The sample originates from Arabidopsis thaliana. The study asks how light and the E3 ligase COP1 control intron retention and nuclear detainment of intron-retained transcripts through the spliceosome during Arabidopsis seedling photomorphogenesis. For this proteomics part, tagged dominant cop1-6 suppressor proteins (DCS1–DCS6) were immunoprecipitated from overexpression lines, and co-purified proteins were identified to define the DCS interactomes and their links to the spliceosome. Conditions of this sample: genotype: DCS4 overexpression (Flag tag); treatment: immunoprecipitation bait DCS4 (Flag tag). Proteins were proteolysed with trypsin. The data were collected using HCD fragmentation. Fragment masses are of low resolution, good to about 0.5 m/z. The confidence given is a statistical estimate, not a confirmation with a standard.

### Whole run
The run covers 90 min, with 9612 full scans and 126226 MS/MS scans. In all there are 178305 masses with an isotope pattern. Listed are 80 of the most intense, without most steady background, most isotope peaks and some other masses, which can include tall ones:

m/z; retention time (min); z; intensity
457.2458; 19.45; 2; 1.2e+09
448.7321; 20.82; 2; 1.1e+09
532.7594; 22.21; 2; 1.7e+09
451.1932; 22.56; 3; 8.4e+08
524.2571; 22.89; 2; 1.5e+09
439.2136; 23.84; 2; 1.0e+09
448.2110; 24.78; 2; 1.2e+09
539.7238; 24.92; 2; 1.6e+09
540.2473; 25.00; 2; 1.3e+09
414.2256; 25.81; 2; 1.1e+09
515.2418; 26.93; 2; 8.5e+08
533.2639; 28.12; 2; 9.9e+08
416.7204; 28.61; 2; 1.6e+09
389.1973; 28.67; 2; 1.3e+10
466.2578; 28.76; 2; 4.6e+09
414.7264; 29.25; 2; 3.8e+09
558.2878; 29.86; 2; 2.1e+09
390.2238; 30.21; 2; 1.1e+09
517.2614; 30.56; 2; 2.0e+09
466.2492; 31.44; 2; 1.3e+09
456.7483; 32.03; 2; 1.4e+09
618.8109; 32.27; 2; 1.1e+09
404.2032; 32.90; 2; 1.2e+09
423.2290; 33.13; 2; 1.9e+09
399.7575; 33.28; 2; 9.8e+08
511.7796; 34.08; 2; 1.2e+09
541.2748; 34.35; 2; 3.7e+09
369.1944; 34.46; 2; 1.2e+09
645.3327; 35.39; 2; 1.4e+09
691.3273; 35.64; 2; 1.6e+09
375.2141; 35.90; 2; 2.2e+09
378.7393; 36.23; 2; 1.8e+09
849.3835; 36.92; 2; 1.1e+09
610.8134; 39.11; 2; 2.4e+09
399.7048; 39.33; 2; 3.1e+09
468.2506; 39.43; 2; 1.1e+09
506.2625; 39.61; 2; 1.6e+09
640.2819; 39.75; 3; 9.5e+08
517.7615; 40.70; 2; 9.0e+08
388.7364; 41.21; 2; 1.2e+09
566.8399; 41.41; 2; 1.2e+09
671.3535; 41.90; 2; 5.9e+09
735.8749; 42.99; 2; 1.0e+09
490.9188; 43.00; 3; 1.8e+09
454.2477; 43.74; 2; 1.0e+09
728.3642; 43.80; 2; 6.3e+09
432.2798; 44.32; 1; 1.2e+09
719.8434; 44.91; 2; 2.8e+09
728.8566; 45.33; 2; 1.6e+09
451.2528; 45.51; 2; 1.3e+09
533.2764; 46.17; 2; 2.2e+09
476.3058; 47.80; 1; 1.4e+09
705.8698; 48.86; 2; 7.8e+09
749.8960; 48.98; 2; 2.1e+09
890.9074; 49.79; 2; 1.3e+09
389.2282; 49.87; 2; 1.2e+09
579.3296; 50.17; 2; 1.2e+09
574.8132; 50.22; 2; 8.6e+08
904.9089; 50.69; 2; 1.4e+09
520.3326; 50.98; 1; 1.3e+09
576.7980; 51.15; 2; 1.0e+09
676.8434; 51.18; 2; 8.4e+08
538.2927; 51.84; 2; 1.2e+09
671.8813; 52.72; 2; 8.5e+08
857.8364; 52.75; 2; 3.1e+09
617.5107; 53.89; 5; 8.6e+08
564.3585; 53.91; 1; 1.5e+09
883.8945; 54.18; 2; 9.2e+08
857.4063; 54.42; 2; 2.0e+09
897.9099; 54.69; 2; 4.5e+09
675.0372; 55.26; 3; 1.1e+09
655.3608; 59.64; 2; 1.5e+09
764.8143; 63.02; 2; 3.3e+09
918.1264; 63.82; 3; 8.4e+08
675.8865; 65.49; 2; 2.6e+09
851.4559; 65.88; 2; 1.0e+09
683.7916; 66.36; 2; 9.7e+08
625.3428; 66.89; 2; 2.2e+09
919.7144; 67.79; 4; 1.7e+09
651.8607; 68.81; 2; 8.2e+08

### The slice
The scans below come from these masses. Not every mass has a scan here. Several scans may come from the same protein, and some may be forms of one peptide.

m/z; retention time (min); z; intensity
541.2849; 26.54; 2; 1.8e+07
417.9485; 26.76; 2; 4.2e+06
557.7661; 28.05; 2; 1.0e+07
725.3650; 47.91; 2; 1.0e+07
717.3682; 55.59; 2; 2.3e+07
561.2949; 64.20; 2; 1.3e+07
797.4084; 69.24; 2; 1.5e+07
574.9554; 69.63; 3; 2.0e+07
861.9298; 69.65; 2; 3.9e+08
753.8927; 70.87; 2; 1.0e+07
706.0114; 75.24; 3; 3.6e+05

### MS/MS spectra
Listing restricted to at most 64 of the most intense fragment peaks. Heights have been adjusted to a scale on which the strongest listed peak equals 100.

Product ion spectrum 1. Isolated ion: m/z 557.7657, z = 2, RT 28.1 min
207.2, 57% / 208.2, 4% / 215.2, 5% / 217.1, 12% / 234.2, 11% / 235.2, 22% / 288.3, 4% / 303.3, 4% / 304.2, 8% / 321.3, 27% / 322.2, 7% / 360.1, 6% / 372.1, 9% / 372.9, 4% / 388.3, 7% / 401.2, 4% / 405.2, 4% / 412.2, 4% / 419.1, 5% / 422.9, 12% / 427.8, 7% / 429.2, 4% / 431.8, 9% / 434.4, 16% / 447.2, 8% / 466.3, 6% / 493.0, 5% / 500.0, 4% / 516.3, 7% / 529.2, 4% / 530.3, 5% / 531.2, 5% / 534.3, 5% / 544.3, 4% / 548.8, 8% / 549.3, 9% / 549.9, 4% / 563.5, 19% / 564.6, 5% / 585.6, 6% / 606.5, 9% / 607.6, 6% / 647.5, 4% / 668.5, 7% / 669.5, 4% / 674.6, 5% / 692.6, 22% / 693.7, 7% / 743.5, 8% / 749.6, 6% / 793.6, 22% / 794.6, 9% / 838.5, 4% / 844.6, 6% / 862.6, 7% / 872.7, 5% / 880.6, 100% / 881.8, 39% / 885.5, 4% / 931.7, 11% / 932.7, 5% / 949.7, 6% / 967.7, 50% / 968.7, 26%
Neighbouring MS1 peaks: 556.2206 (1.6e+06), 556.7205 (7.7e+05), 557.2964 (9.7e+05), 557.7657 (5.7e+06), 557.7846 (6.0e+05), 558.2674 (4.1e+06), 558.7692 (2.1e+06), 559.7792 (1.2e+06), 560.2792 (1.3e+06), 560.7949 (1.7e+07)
Shortlist:
1. FSSTEEISSK, 0.99
Protein: ATP-dependent RNA helicase DEAH11, chloroplastic (At4g01020, P0CE10) (or a close relative)
Ions assigned:
ion	m/z
y8	880.6
a2	207.2
y9	967.7
y8 13C	881.8
y3	321.3
b2	235.2
y7	793.6
y6	692.6
y5	563.5
y4	434.4
b2-H2O or y2-NH3	217.1
y2	234.2
prec-H2O(2+)	548.8
y8-H2O	862.6
y6 13C	693.7
y9-H2O	949.7
y6-H2O	674.6
y5 13C	564.6
b5-H2O	534.3
y3-H2O	303.3

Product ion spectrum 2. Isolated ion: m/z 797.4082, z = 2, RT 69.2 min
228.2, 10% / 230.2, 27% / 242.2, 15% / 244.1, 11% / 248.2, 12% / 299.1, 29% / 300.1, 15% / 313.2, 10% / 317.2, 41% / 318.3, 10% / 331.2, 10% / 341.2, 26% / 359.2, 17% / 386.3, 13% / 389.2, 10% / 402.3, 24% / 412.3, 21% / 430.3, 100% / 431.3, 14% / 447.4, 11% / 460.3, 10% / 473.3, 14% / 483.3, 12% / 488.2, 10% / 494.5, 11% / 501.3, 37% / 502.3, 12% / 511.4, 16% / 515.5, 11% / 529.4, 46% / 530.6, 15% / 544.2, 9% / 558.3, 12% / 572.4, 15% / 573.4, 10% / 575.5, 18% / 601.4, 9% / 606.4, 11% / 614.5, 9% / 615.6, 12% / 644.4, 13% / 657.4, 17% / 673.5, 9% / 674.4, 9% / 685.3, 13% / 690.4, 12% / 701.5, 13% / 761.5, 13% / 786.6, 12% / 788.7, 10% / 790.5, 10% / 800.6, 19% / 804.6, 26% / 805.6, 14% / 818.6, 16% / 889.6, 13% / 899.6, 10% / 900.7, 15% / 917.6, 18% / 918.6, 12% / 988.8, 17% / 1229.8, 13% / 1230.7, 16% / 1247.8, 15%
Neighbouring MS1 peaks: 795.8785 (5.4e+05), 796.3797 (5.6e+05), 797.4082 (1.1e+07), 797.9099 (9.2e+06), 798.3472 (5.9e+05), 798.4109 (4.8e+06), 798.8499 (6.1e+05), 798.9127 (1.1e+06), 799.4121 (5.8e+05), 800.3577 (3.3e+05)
Shortlist:
1. STQLVQFLADSGVAAS, 0.99
Protein: ATP-dependent RNA helicase DEAH11, chloroplastic (At4g01020, P0CE10) (or a close relative)
Ions assigned:
ion	m/z
b4	430.3
b5	529.4
b3	317.2
b7	804.6
a4	402.3
b4-H2O	412.3
b8	917.6
b6	657.4
b9	988.8
b12-NH3	1230.7
b5-H2O	511.4
b12	1247.8
b4 13C	431.3
b7 13C	805.6
a8	889.6
b12-H2O	1229.8
y3	248.2
b7-H2O	786.6
b8 13C	918.6
y7	606.4
b8-H2O	899.6
prec-H2O(2+)	788.7
y9	790.5

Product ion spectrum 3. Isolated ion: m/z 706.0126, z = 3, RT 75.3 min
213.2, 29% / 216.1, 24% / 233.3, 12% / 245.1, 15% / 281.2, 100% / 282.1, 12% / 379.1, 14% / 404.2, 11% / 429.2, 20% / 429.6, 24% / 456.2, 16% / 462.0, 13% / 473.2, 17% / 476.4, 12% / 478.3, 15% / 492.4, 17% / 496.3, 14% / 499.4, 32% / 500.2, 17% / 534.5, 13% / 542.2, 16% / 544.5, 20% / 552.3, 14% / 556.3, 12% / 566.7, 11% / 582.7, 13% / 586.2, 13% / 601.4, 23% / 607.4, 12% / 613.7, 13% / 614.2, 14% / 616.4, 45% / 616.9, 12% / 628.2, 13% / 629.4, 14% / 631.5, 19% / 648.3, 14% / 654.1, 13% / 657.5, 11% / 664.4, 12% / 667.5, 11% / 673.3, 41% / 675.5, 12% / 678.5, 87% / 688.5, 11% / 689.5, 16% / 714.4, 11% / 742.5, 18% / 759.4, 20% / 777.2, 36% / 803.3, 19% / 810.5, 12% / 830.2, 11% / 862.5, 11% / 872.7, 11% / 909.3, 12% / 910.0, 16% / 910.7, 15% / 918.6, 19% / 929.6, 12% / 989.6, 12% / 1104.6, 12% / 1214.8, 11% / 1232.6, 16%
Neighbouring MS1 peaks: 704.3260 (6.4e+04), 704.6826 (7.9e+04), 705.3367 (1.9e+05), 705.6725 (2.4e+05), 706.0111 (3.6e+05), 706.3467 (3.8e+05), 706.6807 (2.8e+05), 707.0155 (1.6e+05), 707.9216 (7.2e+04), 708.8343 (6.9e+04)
Shortlist:
1. LVIM[Oxidation]SATADANQLSQYLFD, 0.85
Protein: ATP-dependent RNA helicase DEAH11, chloroplastic (At4g01020, P0CE10)
Ions assigned:
ion	m/z
y2	281.2
b12(2+)	616.4
b13(2+)	673.3
b2	213.2
b8	803.3
b17(2+) or b9	918.6
b6	631.5
b4	473.2
b11(2+)	552.3
b10	989.6
b7-H2O	714.4

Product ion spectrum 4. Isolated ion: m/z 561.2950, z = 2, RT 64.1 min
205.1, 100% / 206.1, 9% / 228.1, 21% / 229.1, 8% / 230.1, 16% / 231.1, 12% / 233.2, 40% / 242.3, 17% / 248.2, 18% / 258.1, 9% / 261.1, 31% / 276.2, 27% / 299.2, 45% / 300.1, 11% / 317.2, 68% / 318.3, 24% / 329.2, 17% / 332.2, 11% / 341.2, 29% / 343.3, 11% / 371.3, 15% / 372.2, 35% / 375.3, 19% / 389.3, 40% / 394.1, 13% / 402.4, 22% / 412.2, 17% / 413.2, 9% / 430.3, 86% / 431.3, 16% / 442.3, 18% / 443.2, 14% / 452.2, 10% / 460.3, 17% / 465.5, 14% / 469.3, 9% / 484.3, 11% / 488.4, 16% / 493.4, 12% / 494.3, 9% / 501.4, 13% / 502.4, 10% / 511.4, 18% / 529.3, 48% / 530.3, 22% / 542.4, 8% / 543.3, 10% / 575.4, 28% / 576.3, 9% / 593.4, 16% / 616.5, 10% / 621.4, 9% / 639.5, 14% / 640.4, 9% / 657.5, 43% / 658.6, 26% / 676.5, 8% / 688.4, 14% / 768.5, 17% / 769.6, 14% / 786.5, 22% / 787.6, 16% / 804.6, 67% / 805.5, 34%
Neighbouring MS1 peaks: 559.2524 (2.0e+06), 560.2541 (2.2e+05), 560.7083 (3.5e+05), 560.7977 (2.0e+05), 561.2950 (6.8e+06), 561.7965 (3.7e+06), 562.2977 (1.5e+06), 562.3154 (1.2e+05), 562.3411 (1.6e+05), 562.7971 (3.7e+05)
Relative to scan 2, this peptide measures about 472.23 Da lighter. Shared peaks include that scan's b3, b4, b5, b6 and b7. Moved by the same mass: scan 2's y9 to 318.3 (y3 here).
Shortlist:
1. STQLVQFLAD, 0.99
Protein: ATP-dependent RNA helicase DEAH11, chloroplastic (At4g01020, P0CE10) (or a close relative)
Ions assigned:
ion	m/z
y2	205.1
b4	430.3
b3	317.2
b7	804.6
b5	529.3
b3-H2O	299.2
b6	657.5
y7	805.5
y5-H2O	575.4
y3	318.3
b5 13C	530.3
b7-H2O	786.5
b5-H2O	511.4
b4 13C	431.3
y5	593.4
y4	465.5
y5-H2O 13C	576.3

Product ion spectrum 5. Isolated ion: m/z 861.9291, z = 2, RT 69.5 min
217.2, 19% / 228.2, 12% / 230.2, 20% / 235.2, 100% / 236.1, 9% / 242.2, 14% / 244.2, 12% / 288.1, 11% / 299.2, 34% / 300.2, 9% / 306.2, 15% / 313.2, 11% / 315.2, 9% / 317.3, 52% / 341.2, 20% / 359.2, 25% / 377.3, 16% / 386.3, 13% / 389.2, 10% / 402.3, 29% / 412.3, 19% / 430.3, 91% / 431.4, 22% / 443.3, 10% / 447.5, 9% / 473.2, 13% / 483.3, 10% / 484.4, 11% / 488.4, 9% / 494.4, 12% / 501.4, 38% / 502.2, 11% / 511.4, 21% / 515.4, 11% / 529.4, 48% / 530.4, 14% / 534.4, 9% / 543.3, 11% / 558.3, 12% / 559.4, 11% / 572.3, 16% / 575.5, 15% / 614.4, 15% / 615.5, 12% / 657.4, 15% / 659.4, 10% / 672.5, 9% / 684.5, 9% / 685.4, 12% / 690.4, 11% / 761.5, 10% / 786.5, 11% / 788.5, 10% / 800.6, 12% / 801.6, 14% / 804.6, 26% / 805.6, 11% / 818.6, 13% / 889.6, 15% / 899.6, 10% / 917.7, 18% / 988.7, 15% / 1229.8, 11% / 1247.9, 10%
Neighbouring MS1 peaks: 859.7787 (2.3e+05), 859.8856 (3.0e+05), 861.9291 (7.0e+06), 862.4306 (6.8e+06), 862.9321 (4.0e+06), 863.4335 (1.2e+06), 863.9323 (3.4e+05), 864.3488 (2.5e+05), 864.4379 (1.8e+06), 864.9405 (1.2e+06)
Against scan 2, the neutral mass is about 129.04 Da heavier. Recurring here: that scan's b3, b4, b5, b6, b7, b8, b9 and b12. Shifted by that mass: that scan's y3 to 377.3 (y4 here).
Shortlist:
1. STQLVQFLADSGVAASE, 0.99
Protein: ATP-dependent RNA helicase DEAH11, chloroplastic (At4g01020, P0CE10) (or a close relative)
Ions assigned:
ion	m/z
y2	235.2
b4	430.3
b3	317.3
b5	529.4
a5	501.4
b3-H2O	299.2
a4	402.3
b7	804.6
y4-H2O	359.2
b4 13C	431.4
b5-H2O	511.4
y2-H2O	217.2
b4-H2O	412.3
b8	917.7
y4	377.3
a8	889.6
y3	306.2
b9	988.7
b6	657.4
b5 13C	530.4
b7-H2O	786.5
b7 13C	805.6
b8-H2O	899.6
b12	1247.9
y9-H2O	788.5

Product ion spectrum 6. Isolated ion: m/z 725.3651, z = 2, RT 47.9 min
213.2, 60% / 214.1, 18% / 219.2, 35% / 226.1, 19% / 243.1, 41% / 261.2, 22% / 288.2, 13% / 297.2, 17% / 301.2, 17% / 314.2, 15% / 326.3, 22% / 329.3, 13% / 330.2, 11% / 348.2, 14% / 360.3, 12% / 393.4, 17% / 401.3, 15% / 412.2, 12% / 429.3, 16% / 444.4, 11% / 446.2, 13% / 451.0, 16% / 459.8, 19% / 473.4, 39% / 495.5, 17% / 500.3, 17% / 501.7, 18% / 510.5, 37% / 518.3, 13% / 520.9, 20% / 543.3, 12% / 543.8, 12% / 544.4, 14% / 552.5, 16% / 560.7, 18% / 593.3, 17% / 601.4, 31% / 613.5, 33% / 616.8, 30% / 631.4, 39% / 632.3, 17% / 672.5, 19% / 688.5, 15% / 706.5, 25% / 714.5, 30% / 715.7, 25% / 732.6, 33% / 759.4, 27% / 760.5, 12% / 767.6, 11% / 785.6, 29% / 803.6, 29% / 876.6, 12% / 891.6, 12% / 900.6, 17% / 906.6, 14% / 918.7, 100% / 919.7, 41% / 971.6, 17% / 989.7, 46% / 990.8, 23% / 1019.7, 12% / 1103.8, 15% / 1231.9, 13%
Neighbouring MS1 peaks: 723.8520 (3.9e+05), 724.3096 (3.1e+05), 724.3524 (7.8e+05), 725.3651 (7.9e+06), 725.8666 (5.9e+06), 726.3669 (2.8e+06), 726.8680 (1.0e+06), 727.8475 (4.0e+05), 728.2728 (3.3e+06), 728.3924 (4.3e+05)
Against scan 3, this peptide measures about 666.30 Da lighter. Recurring here: scan 3's b2, b4, b6, b8 and b10.
Shortlist:
1. LVIM[Oxidation]SATADANQLS, 0.99
Protein: ATP-dependent RNA helicase DEAH11, chloroplastic (At4g01020, P0CE10)
Ions assigned:
ion	m/z
b9	918.7
b2	213.2
b10	989.7
b9 13C	919.7
b6	631.4
b4	473.4
y2	219.2
b7	732.6
b6-H2O	613.5
b7-H2O	714.5
b8	803.6
b8-H2O	785.6
b10 13C	990.8
b3	326.3
b6 13C	632.3
b10-H2O	971.6
b9-H2O	900.6

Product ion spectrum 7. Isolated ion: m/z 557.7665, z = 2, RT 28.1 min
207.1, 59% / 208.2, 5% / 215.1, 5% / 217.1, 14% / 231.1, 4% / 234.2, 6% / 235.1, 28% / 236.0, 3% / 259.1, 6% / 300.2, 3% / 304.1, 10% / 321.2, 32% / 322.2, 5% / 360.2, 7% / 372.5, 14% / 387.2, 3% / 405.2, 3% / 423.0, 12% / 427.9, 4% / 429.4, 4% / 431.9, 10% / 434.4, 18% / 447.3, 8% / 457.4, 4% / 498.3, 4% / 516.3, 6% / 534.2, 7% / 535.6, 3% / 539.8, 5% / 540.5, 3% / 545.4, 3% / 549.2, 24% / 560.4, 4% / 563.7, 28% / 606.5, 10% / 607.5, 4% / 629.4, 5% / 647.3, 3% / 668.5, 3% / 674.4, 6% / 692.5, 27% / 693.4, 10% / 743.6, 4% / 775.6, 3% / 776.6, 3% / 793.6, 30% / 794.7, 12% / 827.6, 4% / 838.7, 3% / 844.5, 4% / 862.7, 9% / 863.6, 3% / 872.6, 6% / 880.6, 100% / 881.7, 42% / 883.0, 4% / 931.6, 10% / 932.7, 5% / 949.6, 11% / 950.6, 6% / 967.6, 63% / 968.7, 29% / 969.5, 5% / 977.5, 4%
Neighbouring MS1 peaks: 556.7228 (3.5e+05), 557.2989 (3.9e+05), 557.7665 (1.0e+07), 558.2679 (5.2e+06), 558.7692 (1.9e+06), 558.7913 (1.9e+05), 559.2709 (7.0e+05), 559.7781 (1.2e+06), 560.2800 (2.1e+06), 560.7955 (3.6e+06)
Same precursor as scan 1 and at about the same time. The peaks in common include that scan's y2, y3, y4, y5, y6, y7, y8 and y9.
Shortlist:
1. FSSTEEISSK, 0.99
Protein: ATP-dependent RNA helicase DEAH11, chloroplastic (At4g01020, P0CE10) (or a close relative)
Ions assigned:
ion	m/z
y8	880.6
y9	967.6
a2	207.1
y8 13C	881.7
y3	321.2
y7	793.6
b2	235.1
y5	563.7
y6	692.5
prec-H2O(2+)	549.2
y4	434.4
b2-H2O	217.1
y9-H2O	949.6
b3-H2O or y3-NH3	304.1
y8-H2O(2+)	431.9
y6 13C	693.4
y8-H2O	862.7
y2	234.2
y6-H2O	674.4
y5-H2O	545.4
b4-H2O	405.2
y7-H2O	775.6

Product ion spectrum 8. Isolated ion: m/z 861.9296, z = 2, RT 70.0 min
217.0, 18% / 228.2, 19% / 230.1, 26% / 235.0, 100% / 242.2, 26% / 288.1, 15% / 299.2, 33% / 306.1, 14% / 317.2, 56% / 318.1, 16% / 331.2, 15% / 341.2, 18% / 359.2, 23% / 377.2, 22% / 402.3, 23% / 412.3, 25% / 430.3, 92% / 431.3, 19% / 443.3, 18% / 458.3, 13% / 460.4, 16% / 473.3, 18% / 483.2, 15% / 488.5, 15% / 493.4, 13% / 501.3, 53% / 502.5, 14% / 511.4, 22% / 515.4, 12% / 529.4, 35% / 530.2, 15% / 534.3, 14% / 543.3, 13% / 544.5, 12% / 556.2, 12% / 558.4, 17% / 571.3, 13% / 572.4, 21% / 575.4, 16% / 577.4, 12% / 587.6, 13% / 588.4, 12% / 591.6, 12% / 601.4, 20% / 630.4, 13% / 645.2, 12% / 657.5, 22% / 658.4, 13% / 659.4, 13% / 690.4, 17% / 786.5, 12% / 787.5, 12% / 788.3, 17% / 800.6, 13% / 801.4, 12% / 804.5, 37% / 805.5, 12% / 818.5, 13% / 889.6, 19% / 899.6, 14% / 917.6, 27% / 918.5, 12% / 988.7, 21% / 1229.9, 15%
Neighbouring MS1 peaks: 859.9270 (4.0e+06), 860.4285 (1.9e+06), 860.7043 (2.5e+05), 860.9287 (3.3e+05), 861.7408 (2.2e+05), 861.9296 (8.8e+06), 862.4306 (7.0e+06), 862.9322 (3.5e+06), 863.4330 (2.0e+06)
Same precursor as scan 5. The peaks in common include scan 5's b5, b6, b7, b8, b9, y2, y3 and y4.
Shortlist:
1. STQLVQFLADSGVAASE, 0.99
Protein: ATP-dependent RNA helicase DEAH11, chloroplastic (At4g01020, P0CE10) (or a close relative)
Ions assigned:
ion	m/z
y2	235.0
b4	430.3
b3	317.2
a5	501.3
b7	804.5
b5	529.4
b3-H2O	299.2
b8	917.6
b4-H2O	412.3
a4	402.3
y4-H2O	359.2
b6	657.5
y4	377.2
b5-H2O	511.4
b9	988.7
b4 13C	431.3
a8	889.6
b5 13C	530.2
b8-H2O	899.6
y3	306.1
y5-H2O	458.3
b8 13C	918.5
b7 13C	805.5
b7-NH3	787.5
b7-H2O	786.5

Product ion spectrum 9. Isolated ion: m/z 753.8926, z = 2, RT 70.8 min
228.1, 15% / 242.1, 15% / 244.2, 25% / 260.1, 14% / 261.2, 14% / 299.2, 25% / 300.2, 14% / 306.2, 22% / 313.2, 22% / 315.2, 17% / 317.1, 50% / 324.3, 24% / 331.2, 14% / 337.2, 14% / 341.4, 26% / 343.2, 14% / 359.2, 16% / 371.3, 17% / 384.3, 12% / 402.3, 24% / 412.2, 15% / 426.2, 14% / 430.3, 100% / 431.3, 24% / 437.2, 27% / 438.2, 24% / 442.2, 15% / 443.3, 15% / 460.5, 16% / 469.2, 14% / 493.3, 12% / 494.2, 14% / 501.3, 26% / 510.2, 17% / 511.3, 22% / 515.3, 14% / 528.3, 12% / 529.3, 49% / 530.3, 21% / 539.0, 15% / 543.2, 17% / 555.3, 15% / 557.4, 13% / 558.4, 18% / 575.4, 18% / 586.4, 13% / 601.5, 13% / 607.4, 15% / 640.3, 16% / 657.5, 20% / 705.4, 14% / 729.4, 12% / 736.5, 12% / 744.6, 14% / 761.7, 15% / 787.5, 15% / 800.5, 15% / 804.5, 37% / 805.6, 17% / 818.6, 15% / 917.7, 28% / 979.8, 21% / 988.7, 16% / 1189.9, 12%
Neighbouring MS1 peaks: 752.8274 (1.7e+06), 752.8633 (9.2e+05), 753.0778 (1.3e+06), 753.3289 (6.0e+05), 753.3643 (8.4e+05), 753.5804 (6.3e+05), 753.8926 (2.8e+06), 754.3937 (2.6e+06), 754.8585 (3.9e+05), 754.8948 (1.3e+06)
Against scan 2, this peptide measures about 87.03 Da lighter. Shared peaks include that scan's b4, b5, b6, b7, b8 and b9.
Shortlist:
1. STQLVQFLADSGVAA, 0.95
Protein: ATP-dependent RNA helicase DEAH11, chloroplastic (At4g01020, P0CE10) (or a close relative)
Ions assigned:
ion	m/z
b4	430.3
y4 or b3	317.1
b5	529.3
b7	804.5
b8	917.7
a5 or y6-H2O	501.3
b3-H2O or y4-H2O	299.2
a4	402.3
b4 13C	431.3
b5-H2O	511.3
b5 13C	530.3
b6	657.5
b7 13C	805.6
b9	988.7
b6-NH3	640.3
b7-NH3	787.5
b4-H2O	412.2
y3-H2O	242.1
y3	260.1

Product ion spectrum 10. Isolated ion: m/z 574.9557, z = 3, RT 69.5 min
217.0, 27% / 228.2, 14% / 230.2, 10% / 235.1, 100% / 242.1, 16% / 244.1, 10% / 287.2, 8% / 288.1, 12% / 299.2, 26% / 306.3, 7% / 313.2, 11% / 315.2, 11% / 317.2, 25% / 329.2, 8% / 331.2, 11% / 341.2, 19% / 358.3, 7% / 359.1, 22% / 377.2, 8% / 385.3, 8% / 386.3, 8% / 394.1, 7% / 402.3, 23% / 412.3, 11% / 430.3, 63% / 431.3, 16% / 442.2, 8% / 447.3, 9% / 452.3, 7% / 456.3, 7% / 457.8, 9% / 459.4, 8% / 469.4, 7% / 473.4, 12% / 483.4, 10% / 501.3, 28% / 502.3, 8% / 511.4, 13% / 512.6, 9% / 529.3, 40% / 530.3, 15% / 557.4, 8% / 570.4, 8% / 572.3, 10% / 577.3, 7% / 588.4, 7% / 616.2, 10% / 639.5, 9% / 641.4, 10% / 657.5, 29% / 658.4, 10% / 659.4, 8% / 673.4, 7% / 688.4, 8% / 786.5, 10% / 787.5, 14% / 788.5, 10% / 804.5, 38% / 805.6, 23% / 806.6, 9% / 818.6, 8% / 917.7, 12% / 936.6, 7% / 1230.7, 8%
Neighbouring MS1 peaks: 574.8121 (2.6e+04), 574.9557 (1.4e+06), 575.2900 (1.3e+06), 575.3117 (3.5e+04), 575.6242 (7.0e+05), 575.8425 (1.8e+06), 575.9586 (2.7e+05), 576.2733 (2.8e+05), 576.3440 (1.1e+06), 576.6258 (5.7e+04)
Same neutral mass as scan 8, at another charge and at about the same time. The peaks in common include that scan's b4, b5, b6, b7, b8, y2, y3 and y4.
Shortlist:
1. STQLVQFLADSGVAASE, 0.99
Protein: ATP-dependent RNA helicase DEAH11, chloroplastic (At4g01020, P0CE10) (or a close relative)
Ions assigned:
ion	m/z
y2	235.1
b4	430.3
b5	529.3
b7	804.5
b6	657.5
a5	501.3
b3-H2O	299.2
b3	317.2
b7 13C	805.6
y4-H2O	359.1
b4 13C	431.3
b5 13C	530.3
b7-NH3	787.5
b5-H2O	511.4
b8	917.7
y3-H2O	288.1
b4-H2O	412.3
b7-H2O	786.5
b6 13C	658.4
b6-H2O	639.5
y4	377.2
b8(2+)	459.4
b12-NH3	1230.7
y3	306.3

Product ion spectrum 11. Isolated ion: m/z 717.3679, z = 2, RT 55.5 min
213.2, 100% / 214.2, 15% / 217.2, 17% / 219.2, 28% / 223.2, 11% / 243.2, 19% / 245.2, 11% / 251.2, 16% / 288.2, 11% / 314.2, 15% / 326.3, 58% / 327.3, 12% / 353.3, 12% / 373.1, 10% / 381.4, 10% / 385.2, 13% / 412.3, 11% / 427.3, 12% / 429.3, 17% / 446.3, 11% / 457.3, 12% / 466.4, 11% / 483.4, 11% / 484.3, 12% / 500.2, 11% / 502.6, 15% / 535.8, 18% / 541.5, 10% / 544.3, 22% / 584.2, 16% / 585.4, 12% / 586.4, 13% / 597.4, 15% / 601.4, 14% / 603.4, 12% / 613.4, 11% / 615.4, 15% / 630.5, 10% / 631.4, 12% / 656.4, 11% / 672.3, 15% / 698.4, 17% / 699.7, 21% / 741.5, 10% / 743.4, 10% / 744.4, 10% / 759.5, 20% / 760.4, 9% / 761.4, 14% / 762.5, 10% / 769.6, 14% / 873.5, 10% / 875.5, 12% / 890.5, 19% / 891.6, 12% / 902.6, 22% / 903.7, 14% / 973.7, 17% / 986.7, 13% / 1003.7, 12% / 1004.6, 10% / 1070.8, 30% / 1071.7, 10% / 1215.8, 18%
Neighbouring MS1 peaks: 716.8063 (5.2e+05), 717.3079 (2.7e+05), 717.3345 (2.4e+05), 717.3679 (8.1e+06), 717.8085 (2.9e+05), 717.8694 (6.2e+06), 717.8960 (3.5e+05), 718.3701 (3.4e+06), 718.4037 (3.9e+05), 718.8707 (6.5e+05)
Compared with scan 6, this peptide measures about 15.99 Da lighter. Recurring here: that scan's b2, b3 and y2. Moved by the same mass: that scan's b4 to 457.3, b6 to 615.4, b9 to 902.6, b10 to 973.7.
Shortlist:
1. LVIMSATADANQLS, 0.99
Protein: ATP-dependent RNA helicase DEAH11, chloroplastic (At4g01020, P0CE10)
Ions assigned:
ion	m/z
b2	213.2
b3	326.3
y2	219.2
b9	902.6
b5	544.3
a8	759.5
y9	890.5
b10	973.7
a4	429.3
b7-H2O	698.4
b6-H2O	597.4
b6	615.4
b9 13C	903.7
y9 13C	891.6
b4	457.3

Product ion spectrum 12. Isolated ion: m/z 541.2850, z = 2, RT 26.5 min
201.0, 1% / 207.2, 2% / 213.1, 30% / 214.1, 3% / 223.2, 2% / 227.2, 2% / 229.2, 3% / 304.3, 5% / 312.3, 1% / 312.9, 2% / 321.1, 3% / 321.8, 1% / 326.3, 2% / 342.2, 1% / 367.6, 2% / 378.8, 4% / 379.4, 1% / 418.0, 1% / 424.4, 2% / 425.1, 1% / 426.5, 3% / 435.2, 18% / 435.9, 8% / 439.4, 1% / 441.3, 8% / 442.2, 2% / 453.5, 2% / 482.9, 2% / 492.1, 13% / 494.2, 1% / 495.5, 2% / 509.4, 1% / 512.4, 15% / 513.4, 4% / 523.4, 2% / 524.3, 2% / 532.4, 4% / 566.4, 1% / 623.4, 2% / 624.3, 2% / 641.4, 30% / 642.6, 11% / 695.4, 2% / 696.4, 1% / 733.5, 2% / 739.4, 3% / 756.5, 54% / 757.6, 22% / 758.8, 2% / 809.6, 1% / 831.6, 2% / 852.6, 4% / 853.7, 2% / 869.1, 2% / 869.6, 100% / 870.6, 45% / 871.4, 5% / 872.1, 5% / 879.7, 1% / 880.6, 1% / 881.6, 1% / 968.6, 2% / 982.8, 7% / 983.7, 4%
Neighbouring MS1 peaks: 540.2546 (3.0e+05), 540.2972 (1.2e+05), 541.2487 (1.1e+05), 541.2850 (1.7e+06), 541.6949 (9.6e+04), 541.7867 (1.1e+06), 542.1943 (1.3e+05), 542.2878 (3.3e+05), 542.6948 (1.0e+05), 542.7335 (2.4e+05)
Shortlist:
1. VIIDEAHER, 0.99
Protein: ATP-dependent RNA helicase DEAH11, chloroplastic (At4g01020, P0CE10) (or a close relative)
Ions assigned:
ion	m/z
y7	869.6
y6	756.5
y7 13C	870.6
b2	213.1
y5 or b6	641.4
y6 13C	757.6
y7(2+)	435.2
y4	512.4
y8(2+)	492.1
y8	982.8
y2	304.3
prec-H2O(2+)	532.4
y4 13C	513.4
y8 13C	983.7
y7-NH3	852.6
y6(2+)	378.8
y6-NH3	739.4
y7-NH3 13C	853.7

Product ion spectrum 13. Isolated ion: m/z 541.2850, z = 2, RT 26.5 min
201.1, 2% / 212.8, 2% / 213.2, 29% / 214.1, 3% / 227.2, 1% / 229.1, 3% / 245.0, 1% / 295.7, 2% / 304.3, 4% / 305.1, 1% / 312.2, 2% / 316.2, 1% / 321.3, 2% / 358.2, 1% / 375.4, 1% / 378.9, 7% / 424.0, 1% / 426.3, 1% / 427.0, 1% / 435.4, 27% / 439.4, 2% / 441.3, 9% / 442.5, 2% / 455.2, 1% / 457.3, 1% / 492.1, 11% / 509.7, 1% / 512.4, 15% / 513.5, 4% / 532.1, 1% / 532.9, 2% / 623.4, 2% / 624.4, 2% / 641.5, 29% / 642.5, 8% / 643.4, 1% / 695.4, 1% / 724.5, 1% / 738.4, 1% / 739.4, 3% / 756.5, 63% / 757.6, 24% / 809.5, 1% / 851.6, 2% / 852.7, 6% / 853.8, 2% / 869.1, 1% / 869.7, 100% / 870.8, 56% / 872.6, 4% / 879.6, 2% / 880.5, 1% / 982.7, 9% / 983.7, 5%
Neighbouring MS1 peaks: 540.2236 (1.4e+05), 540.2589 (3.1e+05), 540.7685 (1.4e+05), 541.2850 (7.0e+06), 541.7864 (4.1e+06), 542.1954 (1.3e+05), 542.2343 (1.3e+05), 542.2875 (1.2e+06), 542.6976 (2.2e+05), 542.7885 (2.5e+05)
The same precursor as scan 12 and at about the same time. Recurring here: that scan's y2, y4, y6, y6(2+), y7, y7(2+), y8 and y8(2+).
Shortlist:
1. VIIDEAHER, 0.99
Protein: ATP-dependent RNA helicase DEAH11, chloroplastic (At4g01020, P0CE10) (or a close relative)
Ions assigned:
ion	m/z
y7	869.7
y6	756.5
y7 13C	870.8
b2	213.2
b6 or y5	641.5
y7(2+)	435.4
y6 13C	757.6
y4	512.4
y8(2+)	492.1
y3 or b4	441.3
y8	982.7
y6(2+)	378.9
y8 13C	983.7
y4 13C	513.5
y2	304.3
y6-NH3	739.4

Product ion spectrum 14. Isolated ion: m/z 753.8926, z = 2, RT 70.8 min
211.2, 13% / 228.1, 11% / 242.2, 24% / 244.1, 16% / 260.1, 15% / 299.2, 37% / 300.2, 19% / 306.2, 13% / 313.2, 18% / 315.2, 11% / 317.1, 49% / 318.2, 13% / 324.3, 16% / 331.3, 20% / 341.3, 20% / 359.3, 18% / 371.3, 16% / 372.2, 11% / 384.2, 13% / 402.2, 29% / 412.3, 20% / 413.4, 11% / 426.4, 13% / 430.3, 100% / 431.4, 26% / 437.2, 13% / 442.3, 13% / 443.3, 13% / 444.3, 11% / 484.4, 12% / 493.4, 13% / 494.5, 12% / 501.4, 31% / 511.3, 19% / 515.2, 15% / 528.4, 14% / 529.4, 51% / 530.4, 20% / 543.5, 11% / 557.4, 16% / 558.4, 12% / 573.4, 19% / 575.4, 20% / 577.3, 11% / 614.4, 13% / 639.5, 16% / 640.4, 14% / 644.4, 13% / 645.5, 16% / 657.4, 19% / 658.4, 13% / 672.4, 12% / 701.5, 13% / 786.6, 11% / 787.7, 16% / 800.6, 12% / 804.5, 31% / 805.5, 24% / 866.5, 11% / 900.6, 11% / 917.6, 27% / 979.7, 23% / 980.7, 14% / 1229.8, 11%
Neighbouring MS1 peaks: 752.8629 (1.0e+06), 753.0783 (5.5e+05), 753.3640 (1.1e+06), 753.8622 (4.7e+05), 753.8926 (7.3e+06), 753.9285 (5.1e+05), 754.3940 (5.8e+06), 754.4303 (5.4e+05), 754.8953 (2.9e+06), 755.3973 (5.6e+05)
Same precursor as scan 9 and at about the same time. The peaks in common include scan 9's b4, b5, b6, b7, b8 and y3.
Shortlist:
1. STQLVQFLADSGVAA, 0.98
Protein: ATP-dependent RNA helicase DEAH11, chloroplastic (At4g01020, P0CE10) (or a close relative)
Ions assigned:
ion	m/z
b4	430.3
b5	529.4
b3 or y4	317.1
b3-H2O or y4-H2O	299.2
b7	804.5
a5	501.4
a4	402.2
b8	917.6
b4 13C	431.4
y3-H2O	242.2
b5 13C	530.4
b4-H2O	412.3
b5-H2O	511.3
b6	657.4
b6-H2O	639.5
y3	260.1
b8-NH3	900.6
b7-H2O	786.6

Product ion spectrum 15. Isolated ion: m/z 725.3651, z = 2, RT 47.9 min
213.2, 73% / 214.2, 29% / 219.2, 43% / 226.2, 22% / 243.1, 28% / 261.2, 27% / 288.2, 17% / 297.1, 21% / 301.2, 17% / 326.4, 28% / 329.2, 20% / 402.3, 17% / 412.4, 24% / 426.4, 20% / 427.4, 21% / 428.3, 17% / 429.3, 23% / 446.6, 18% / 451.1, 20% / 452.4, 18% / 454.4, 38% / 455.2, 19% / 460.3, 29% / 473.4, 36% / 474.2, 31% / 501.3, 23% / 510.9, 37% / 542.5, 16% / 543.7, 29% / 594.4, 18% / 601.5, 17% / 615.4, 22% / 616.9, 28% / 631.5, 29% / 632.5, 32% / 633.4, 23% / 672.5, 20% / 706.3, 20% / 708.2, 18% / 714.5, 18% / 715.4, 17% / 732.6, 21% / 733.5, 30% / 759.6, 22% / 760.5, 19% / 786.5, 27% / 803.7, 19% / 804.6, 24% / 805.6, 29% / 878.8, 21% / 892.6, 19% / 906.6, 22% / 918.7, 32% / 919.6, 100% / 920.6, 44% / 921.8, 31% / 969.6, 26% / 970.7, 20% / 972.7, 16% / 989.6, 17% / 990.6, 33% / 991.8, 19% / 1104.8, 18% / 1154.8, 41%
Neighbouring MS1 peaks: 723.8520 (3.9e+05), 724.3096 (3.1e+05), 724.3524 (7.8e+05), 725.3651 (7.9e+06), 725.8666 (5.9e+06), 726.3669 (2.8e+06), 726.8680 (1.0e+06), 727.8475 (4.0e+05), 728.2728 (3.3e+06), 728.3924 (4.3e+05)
Same precursor as scan 6 and at about the same time. Recurring here: scan 6's b2, b3, b4, b6, b7, b9, b10 and y2.
Shortlist:
1. LVIM[Oxidation]SATADANQLS, 0.99
Protein: ATP-dependent RNA helicase DEAH11, chloroplastic (At4g01020, P0CE10)
Ions assigned:
ion	m/z
b2	213.2
y2	219.2
b4	473.4
b9	918.7
b6	631.5
b3	326.4
b7	732.6
b7-H2O	714.5
b10	989.6

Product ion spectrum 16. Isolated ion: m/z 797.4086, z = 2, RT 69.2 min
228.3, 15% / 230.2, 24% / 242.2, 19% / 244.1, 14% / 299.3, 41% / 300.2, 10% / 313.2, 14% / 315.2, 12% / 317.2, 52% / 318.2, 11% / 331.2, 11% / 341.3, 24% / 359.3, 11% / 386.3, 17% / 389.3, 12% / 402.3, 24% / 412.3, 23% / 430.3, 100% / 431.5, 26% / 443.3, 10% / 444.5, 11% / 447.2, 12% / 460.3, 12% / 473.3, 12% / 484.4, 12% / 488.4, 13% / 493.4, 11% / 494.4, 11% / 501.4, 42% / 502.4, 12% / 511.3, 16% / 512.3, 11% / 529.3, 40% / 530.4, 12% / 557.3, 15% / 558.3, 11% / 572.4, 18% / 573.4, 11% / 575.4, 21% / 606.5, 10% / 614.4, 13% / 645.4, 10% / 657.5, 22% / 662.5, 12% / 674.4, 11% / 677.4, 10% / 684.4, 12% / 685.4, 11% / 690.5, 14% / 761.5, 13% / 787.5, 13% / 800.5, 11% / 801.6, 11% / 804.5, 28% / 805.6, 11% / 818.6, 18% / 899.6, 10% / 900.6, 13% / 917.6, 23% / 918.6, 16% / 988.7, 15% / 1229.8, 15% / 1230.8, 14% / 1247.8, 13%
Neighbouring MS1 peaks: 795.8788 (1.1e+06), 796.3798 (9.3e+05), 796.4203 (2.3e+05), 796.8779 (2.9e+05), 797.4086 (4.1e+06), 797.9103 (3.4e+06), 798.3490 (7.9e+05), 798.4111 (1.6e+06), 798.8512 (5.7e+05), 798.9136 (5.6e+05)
Same precursor as scan 2 and at about the same time. Shared peaks include scan 2's b3, b4, b5, b6, b7, b8, b9 and b12.
Shortlist:
1. STQLVQFLADSGVAAS, 0.99
Protein: ATP-dependent RNA helicase DEAH11, chloroplastic (At4g01020, P0CE10) (or a close relative)
Ions assigned:
ion	m/z
b4	430.3
b3	317.2
a5	501.4
b3-H2O	299.3
b5	529.3
b7	804.5
b4 13C	431.5
y3-H2O	230.2
a4	402.3
b8	917.6
b4-H2O	412.3
b6	657.5
y5-H2O	386.3
b8 13C	918.6
b9	988.7
b12-H2O	1229.8
b12	1247.8
b7-NH3	787.5
b8-NH3	900.6
b5 13C	530.4
b7 13C	805.6
b8-H2O	899.6
y8	677.4

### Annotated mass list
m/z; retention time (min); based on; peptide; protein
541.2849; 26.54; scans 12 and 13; VIIDEAHER; At4g01020 (or a close relative)
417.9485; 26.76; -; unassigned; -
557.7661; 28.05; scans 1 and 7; FSSTEEISSK; At4g01020 (or a close relative)
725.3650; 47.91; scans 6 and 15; LVIM[Oxidation]SATADANQLS; At4g01020
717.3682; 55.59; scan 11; LVIMSATADANQLS; At4g01020
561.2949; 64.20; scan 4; STQLVQFLAD; At4g01020 (or a close relative)
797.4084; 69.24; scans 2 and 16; STQLVQFLADSGVAAS; At4g01020 (or a close relative)
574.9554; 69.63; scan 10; STQLVQFLADSGVAASE; At4g01020 (or a close relative)
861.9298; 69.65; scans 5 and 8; STQLVQFLADSGVAASE; At4g01020 (or a close relative)
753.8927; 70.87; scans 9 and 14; STQLVQFLADSGVAA; At4g01020 (or a close relative)
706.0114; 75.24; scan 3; LVIM[Oxidation]SATADANQLSQYLFD; At4g01020

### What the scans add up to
- Scans 1, 2, 3, 4, 5, 6, 7, 8, 9, 10, 11, 12, 13, 14, 15 and 16: 8 peptides of ATP-dependent RNA helicase DEAH11, chloroplastic (At4g01020, P0CE10). These scans cover residues 333-349, 387-396, 421-429 and 452-470 of its 1787 residues. 6 of the peptides could also come from a close relative.